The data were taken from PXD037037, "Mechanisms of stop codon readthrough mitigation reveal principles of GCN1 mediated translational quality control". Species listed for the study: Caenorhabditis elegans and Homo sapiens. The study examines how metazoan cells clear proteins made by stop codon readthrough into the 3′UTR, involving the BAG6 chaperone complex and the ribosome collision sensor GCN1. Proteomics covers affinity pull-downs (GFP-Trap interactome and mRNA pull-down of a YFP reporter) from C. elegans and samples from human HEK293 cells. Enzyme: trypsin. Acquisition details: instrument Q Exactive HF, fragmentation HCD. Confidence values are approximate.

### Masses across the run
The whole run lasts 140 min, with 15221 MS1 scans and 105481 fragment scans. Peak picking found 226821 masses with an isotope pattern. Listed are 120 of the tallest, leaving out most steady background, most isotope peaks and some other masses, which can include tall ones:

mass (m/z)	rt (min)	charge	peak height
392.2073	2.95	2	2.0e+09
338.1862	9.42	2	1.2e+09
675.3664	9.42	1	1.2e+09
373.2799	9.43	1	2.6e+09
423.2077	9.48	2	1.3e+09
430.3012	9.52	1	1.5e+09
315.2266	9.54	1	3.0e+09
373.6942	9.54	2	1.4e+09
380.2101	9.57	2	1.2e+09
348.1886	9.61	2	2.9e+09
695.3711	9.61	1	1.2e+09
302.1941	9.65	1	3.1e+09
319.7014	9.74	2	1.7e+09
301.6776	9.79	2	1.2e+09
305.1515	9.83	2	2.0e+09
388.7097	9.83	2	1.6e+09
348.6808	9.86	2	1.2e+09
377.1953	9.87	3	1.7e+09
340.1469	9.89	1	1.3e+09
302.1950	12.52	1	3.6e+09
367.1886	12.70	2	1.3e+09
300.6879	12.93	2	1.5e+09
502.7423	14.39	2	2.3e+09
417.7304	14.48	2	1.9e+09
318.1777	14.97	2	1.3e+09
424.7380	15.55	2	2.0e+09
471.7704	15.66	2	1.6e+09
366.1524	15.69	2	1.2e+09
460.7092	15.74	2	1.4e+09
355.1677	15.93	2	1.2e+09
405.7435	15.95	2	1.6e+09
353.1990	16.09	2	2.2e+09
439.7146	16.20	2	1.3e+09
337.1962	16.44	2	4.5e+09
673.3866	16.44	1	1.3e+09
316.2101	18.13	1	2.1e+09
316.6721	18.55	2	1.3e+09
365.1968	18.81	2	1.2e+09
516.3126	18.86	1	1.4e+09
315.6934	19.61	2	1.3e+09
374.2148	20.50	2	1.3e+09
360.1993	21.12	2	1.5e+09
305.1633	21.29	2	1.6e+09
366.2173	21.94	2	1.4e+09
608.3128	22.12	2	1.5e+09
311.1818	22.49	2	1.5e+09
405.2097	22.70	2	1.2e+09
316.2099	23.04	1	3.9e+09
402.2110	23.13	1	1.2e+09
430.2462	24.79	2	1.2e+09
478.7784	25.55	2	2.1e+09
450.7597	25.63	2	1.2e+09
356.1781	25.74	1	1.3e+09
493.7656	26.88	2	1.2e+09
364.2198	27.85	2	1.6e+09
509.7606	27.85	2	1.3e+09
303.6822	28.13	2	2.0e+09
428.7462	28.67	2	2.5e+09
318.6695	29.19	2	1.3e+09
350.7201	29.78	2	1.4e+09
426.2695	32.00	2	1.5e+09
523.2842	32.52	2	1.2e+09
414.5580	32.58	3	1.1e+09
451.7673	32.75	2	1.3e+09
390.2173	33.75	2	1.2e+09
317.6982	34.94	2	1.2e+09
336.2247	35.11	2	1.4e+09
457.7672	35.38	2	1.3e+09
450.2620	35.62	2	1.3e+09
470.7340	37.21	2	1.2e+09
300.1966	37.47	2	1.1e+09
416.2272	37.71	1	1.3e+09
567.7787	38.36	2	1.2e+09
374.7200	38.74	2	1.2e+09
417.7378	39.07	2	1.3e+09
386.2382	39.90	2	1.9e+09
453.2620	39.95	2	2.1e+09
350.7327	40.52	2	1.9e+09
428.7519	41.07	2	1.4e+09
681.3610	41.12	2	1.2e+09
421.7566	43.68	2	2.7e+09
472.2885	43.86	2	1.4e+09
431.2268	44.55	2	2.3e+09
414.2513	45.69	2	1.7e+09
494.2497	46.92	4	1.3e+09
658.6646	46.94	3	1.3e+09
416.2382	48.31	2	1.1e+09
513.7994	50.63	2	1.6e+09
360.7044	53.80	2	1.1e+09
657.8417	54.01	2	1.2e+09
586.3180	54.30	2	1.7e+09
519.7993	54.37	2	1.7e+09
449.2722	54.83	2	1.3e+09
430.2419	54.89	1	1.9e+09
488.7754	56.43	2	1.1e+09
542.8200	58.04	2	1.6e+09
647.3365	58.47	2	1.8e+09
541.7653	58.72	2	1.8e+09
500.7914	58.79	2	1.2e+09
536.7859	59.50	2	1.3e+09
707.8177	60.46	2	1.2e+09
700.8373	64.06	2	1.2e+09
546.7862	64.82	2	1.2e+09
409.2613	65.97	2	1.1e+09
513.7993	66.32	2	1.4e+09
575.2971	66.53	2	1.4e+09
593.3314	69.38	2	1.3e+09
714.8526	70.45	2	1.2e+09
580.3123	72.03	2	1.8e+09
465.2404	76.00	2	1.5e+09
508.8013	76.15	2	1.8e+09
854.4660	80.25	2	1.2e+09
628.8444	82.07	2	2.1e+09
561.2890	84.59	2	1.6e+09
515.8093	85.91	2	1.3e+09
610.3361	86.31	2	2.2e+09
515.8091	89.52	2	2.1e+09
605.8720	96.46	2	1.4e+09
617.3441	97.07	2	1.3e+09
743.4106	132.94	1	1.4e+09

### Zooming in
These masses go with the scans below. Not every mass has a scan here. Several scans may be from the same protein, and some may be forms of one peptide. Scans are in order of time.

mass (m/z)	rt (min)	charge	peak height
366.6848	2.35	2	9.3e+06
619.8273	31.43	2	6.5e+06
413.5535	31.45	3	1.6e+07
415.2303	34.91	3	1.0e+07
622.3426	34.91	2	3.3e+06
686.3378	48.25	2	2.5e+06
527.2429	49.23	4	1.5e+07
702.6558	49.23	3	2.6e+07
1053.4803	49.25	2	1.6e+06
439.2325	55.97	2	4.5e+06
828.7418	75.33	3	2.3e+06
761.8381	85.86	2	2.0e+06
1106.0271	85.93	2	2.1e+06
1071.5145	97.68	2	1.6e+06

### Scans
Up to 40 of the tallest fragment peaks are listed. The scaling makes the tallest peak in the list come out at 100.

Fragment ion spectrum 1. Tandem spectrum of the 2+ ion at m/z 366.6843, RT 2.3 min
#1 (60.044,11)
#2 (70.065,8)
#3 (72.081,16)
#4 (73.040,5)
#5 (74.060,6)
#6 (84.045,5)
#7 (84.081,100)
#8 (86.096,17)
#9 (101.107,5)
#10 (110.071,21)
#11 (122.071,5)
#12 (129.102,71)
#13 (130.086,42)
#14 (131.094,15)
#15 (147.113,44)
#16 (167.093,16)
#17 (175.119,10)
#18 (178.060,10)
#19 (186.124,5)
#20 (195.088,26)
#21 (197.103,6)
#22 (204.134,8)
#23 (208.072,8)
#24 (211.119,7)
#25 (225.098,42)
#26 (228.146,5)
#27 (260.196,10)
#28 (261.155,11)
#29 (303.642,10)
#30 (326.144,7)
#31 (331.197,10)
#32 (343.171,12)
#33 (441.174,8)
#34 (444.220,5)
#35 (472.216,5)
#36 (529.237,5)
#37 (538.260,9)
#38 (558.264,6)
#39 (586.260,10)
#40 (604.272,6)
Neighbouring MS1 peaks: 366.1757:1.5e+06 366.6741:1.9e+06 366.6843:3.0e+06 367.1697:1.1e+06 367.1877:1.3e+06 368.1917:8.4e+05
Explained peaks: y1+ +K 147.113 | y2+ +G 204.134 | y3+ +G 261.155 | b3+ +[Acetyl]-SGR 343.171 | b4+ +E 472.216 | b5+ +G 529.237 | b6+ +G 586.260 | y1-H2O+ 129.102 | y1-NH3+ 130.086 | y2-H2O+ 186.124 | b3-NH3+ 326.144 | a4+ 444.220 | a6+ 558.264 | S immonium 60.044 | E-H2O immonium 84.045 | K-NH3 immonium 84.081 | K immonium 101.107
Sequence: [Acetyl]-SGREGGK, probability 0.98
Protein: Translation machinery-associated protein 7 (TMA7, Q9Y2S6, Homo sapiens)

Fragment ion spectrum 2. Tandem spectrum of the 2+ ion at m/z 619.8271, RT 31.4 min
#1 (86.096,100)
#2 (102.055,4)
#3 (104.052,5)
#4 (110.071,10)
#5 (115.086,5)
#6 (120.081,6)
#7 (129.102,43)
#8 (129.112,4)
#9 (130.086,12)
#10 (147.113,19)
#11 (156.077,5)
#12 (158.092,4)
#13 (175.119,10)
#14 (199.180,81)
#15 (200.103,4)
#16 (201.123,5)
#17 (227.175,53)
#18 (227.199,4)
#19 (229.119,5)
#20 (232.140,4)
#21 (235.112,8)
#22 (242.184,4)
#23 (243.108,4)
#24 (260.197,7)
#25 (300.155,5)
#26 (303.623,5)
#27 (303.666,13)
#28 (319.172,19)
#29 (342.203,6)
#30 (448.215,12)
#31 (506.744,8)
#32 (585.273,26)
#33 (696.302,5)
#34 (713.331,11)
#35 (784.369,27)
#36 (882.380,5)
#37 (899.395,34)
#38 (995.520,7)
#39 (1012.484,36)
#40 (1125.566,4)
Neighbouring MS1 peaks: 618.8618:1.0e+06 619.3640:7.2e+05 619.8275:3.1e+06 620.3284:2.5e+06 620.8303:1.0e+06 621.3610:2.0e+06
Explained peaks: y1+ +R 175.119 | y2+ +G 232.140 | y3+ +S 319.172 | y4+ +E 448.215 | y5+ +H 585.273 | y6+ +Q 713.331 | y7+ +A 784.369 | y8+ +D 899.395 | y9+ +L 1012.484 | y9++ 506.744 | y10+ +L 1125.566 | b2+ +IL 227.175 | y1-NH3+ 158.092 | y6-NH3+ 696.302 | a2+ 199.180 | int AQ 200.103 | int LD-CO 201.123 | int LD 229.119 | int LDA 300.155 | int LLD 342.203 | L/I immonium 86.096 | E immonium 102.055 | H immonium 110.071 | R immonium 129.112
Sequence: ILLDAQHESGR, probability 0.99
Protein: BCL2/adenovirus E1B 19 kDa protein-interacting protein 3 (BNIP3, Q12983, Homo sapiens)

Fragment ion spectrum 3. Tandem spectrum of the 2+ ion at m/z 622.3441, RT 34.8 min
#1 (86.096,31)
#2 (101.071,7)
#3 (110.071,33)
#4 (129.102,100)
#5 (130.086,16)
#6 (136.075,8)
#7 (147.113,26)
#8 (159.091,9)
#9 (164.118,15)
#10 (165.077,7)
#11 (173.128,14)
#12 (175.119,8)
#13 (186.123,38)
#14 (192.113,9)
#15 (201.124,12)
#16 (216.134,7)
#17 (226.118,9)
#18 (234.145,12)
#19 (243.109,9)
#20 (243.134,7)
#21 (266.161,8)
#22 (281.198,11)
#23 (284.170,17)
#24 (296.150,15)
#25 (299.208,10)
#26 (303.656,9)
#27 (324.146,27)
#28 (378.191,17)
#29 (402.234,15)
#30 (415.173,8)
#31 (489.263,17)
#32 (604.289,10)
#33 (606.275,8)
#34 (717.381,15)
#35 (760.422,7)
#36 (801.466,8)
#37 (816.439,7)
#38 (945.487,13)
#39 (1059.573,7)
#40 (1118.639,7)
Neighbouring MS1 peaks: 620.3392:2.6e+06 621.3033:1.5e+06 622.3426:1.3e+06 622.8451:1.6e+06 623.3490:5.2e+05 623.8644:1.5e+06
Explained peaks: y1+ +K 147.113 | y2+ +S 234.145 | y4+ +PA 402.234 | y5+ +S 489.263 | y6+ +D 604.289 | y7+ +L 717.381 | y8+ +V 816.439 | y9+ +E 945.487 | b2+ +GK 186.123 | b3+ +I 299.208 | y1-H2O+ 129.102 | y1-NH3+ 130.086 | y2-H2O+ 216.134 | b3-H2O+ 281.198 | L/I immonium 86.096
Sequence: GKIEVLDSPASK, probability 0.99
Protein: NOP protein chaperone 1 (NOPCHAP1, Q8N5I9, Homo sapiens)

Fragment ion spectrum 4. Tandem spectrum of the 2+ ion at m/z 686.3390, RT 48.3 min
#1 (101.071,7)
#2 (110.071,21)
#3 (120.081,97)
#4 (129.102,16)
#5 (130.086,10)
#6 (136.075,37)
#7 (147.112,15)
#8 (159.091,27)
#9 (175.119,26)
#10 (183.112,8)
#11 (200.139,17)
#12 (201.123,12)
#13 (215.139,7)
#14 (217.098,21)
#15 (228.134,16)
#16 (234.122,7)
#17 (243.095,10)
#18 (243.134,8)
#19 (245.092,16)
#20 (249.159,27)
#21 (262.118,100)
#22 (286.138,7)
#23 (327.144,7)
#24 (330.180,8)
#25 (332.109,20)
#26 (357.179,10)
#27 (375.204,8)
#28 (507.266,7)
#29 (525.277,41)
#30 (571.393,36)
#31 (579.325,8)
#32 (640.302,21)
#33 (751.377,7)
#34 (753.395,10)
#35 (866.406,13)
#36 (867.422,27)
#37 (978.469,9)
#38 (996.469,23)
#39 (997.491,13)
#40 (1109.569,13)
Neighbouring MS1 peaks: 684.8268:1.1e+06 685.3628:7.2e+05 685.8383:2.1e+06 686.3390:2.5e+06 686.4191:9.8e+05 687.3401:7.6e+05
Explained peaks: y1+ +K 147.112 | y5+ 525.277 | y6+ +D 640.302 | y7+ +I 753.395 | y8+ +N 867.422 | y9+ +E 996.469 | y10+ +I 1109.569 | b2+ +FN 262.118 | b3+ +I 375.204 | y1-H2O+ 129.102 | y1-NH3+ 130.086 | y5-H2O+ 507.266 | y9-H2O+ 978.469 | b2-NH3+ 245.092 | a2+ 234.122 | int NI-CO 200.139 | int IE-CO 215.139 | int NI 228.134 | int IE 243.134 | int IDG 286.138 | int NIE 357.179 | H immonium 110.071 | F immonium 120.081
Sequence: FNIENIDGPHSK isolated at M+1, probability 0.99
Protein: NOP protein chaperone 1 (NOPCHAP1, Q8N5I9, Homo sapiens)

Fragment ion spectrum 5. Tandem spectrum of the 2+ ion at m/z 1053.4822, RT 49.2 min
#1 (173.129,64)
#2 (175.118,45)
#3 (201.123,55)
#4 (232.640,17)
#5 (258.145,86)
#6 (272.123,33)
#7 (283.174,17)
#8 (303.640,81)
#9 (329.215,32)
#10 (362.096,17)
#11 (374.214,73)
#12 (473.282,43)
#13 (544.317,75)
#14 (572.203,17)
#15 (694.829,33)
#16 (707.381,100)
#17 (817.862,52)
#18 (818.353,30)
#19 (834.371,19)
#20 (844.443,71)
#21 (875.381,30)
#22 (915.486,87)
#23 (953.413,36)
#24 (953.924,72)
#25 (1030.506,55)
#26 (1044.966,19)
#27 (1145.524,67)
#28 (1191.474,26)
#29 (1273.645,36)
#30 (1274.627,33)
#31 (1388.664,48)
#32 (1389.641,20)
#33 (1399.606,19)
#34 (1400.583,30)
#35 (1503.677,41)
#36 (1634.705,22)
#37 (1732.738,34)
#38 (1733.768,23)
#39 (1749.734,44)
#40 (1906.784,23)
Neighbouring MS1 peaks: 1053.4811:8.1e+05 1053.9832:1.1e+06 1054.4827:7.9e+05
Explained peaks: y1+ +R 175.118 | y3+ +QA 374.214 | y4+ +V 473.282 | y5+ +A 544.317 | y6+ +Y 707.381 | y7+ +H 844.443 | y8+ +A 915.486 | y9+ +D 1030.506 | y10+ +D 1145.524 | y11+ +K 1273.645 | y12+ +D 1388.664 | y12++ 694.829 | y13+ +D 1503.677 | y14+ +M 1634.705 | y14++ 817.862 | y15+ +D 1749.734 | y15++ 875.381 | y17++ +GV 953.413 | b2+ +SL 201.123 | b3+ +G 258.145 | b11+ 1191.474 | b16+ 1732.738 | a2+ 173.129 | p-NH3++ 1044.966 | int GVD 272.123
Sequence: SLGVDMDDKDDAHYAVQAR, probability 0.99
Protein: GTP-binding protein 4 (GTPBP4, Q9BZE4, Homo sapiens)

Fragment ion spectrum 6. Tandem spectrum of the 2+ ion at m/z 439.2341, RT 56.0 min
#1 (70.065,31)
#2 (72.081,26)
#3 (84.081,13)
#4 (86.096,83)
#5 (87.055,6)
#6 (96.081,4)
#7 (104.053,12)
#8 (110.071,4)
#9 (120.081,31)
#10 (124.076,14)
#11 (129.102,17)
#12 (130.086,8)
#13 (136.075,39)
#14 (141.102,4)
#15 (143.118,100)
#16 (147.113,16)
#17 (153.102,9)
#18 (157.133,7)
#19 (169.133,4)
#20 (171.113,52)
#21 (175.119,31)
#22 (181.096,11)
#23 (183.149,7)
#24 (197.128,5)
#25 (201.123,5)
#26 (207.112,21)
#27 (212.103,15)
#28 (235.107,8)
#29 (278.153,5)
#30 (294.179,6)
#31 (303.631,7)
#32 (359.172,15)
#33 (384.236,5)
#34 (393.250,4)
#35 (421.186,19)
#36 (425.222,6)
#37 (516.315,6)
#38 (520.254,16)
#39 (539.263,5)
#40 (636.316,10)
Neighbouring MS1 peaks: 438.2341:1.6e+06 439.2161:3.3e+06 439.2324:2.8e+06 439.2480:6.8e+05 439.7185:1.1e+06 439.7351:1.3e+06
Explained peaks: y1+ +K 147.113 | y2+ +M 278.153 | y3+ +F 425.222 | y4+ +N 539.263 | y5+ +P 636.316 | b2+ +GL 171.113 | y1-H2O+ 129.102 | y1-NH3+ 130.086 | b2-H2O+ 153.102 | a2+ 143.118 | int PN 212.103 | int PNF 359.172 | P immonium 70.065 | K-NH3 immonium 84.081 | L/I immonium 86.096 | N immonium 87.055 | M immonium 104.053 | F immonium 120.081
Sequence: GLAPNFMK, probability 0.50; GIAPNFMK, probability 0.50
Protein: Mitochondrial adenyl nucleotide antiporter SLC25A25 (SLC25A25, Q6KCM7, Homo sapiens) (or a close relative)

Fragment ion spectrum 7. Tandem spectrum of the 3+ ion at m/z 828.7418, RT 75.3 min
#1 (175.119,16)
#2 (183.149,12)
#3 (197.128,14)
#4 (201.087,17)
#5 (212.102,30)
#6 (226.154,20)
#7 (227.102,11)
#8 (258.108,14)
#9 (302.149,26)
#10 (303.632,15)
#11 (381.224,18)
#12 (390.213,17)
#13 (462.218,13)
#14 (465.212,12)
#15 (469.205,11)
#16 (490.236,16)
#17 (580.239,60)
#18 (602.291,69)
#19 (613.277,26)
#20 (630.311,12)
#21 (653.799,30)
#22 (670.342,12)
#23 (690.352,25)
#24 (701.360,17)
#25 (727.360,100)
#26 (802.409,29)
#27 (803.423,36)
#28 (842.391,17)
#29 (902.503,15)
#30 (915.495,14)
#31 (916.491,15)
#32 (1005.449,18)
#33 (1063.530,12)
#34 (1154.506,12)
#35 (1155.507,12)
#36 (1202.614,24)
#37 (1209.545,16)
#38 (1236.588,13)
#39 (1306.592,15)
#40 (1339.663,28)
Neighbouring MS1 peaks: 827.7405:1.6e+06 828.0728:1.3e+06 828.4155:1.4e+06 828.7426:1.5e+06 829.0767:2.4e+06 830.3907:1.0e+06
Explained peaks: y1+ +R 175.119 | y5+ 490.236 | y7+ +TV 690.352 | y8+ +I 803.423 | y9+ +V 902.503 | y12+ +GQD 1202.614 | y13+ +H 1339.663 | y13++ 670.342 | y21++ 1063.530 | b3-H2O+ 212.102 | b6-H2O+ 469.205 | int AEG 258.108
Sequence: GTAEGAVDAM[Oxidation]LLHGQDVITVSNGGR, probability 0.90
Protein: ER membrane protein complex subunit 1 (EMC1, Q8N766, Homo sapiens)

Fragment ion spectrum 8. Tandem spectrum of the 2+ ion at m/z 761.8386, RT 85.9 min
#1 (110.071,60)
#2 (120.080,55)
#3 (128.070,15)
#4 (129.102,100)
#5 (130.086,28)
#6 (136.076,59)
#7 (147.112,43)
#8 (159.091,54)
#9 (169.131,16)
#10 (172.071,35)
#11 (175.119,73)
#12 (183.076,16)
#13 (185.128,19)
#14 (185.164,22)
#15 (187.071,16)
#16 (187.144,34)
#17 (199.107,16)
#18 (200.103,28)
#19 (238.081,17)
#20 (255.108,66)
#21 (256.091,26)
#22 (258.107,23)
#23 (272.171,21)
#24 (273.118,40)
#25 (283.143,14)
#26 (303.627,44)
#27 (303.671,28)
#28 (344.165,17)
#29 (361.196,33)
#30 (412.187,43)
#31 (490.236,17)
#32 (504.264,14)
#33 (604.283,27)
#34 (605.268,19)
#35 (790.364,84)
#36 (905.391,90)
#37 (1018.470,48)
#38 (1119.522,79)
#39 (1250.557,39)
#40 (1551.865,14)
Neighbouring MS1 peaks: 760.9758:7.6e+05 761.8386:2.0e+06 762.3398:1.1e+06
Explained peaks: y1+ +R 175.119 | y2+ +W 361.196 | y3+ +E 490.236 | y4+ +N 604.283 | y5+ +W 790.364 | y6+ +D 905.391 | y7+ +I 1018.470 | y8+ +T 1119.522 | y9+ +M 1250.557 | b2+ +NG 172.071 | b3+ +T 273.118 | y2-NH3+ 344.165 | b3-H2O+ 255.108 | b3-NH3+ 256.091 | W immonium 159.091
Sequence: NGTMTIDWNEWR, probability 0.99
Protein: Mitochondrial adenyl nucleotide antiporter SLC25A25 (SLC25A25, Q6KCM7, Homo sapiens)

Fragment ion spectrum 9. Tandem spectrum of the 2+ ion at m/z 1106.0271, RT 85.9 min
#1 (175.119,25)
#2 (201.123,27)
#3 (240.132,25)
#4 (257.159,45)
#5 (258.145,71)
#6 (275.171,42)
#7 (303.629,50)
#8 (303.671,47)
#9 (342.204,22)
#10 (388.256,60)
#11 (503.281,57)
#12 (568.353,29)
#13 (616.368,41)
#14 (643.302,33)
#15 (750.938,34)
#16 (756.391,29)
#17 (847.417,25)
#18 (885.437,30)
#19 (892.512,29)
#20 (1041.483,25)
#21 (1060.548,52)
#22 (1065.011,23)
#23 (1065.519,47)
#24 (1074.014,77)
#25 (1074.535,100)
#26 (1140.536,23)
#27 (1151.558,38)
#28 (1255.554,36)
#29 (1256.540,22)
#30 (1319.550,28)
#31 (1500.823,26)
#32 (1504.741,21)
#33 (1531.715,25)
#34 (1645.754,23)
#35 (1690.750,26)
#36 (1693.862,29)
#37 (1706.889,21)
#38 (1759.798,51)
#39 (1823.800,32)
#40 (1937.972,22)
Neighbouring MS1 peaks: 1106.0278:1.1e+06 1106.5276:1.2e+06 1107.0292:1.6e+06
Explained peaks: y2+ +QK 275.171 | y3+ +L 388.256 | y4+ +D 503.281 | y5+ +L 616.368 | y7+ +YI 892.512 | b5+ 643.302 | b6+ +L 756.391 | b7+ +E 885.437 | b11+ 1319.550 | b15+ 1823.800 | y2-H2O+ 257.159 | y2-NH3+ 258.145 | b14-H2O+ 1690.750 | b15-CH4SO+ 1759.798 | int ILD 342.204
Sequence: ERDLELEM[Oxidation]GDDYILDLQK, probability 0.90
Protein: GTP-binding protein 4 (GTPBP4, Q9BZE4, Homo sapiens)

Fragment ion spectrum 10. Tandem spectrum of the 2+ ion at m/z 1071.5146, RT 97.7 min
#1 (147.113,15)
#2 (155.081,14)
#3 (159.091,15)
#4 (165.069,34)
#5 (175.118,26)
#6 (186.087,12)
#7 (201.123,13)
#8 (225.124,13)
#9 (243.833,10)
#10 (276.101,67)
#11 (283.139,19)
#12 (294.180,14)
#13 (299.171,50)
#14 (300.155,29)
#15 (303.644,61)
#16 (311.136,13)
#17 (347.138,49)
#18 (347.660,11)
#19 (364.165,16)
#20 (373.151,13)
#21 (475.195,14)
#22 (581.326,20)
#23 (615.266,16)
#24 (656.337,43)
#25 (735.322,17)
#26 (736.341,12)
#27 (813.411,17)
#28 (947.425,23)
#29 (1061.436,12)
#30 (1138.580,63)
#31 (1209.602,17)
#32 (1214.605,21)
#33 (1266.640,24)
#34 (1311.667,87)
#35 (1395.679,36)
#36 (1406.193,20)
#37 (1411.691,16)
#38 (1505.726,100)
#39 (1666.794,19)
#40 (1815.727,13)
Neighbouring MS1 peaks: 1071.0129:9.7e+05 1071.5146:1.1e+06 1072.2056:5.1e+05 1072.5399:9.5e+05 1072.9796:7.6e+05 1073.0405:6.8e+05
Explained peaks: y1+ +K 147.113 | y2+ +F 294.180 | y5+ +SSL 581.326 | y7+ +TM 813.411 | y10+ +PEV 1138.580 | y11+ +A 1209.602 | y12+ +G 1266.640 | y13+ +E 1395.679 | b2+ +M[Oxidation]Q 276.101 | b3+ +A 347.138 | b4+ +Q 475.195 | b3-CH4SO+ 283.139 | int IEG 300.155
Sequence: M[Oxidation]QAQASIEGAPEVTMSSLFK isolated at M+1, probability 0.99
Protein: Mitochondrial adenyl nucleotide antiporter SLC25A25 (SLC25A25, Q6KCM7, Homo sapiens)

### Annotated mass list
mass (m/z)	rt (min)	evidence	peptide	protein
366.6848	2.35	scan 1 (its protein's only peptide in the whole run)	[Acetyl]-SGREGGK	TMA7 (rests on one peptide)
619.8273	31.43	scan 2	ILLDAQHESGR	BNIP3
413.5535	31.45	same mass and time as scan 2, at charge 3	ILLDAQHESGR	BNIP3
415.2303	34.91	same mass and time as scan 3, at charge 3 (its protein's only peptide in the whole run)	GKIEVLDSPASK	NOPCHAP1 (rests on one peptide)
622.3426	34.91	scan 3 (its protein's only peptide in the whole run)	GKIEVLDSPASK	NOPCHAP1 (rests on one peptide)
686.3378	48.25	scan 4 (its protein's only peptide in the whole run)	FNIENIDGPHSK isolated at M+1	NOPCHAP1 (rests on one peptide)
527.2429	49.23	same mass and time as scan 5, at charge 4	SLGVDMDDKDDAHYAVQAR	GTPBP4
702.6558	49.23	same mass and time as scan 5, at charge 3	SLGVDMDDKDDAHYAVQAR	GTPBP4
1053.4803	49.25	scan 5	SLGVDMDDKDDAHYAVQAR	GTPBP4
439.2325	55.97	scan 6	GLAPNFMK (I or L uncertain)	SLC25A25 (or a close relative)
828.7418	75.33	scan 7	GTAEGAVDAM[Oxidation]LLHGQDVITVSNGGR	EMC1
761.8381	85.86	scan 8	NGTMTIDWNEWR	SLC25A25
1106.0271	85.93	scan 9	ERDLELEM[Oxidation]GDDYILDLQK	GTPBP4
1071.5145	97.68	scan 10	M[Oxidation]QAQASIEGAPEVTMSSLFK isolated at M+1	SLC25A25

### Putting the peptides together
- Scans 3 and 4: 2 peptides of NOP protein chaperone 1 (NOPCHAP1, Q8N5I9, Homo sapiens). These scans cover residues 98-109 and 171-182 of its 185 residues.
- Scans 5 and 9: 2 peptides of GTP-binding protein 4 (GTPBP4, Q9BZE4, Homo sapiens). These scans cover residues 398-415 and 526-544 of its 634 residues.
- Scans 6, 8 and 10: 3 peptides of Mitochondrial adenyl nucleotide antiporter SLC25A25 (SLC25A25, Q6KCM7, Homo sapiens). These scans cover residues 129-140, 405-424 and 438-445 of its 469 residues. 1 of the peptides could also come from a close relative.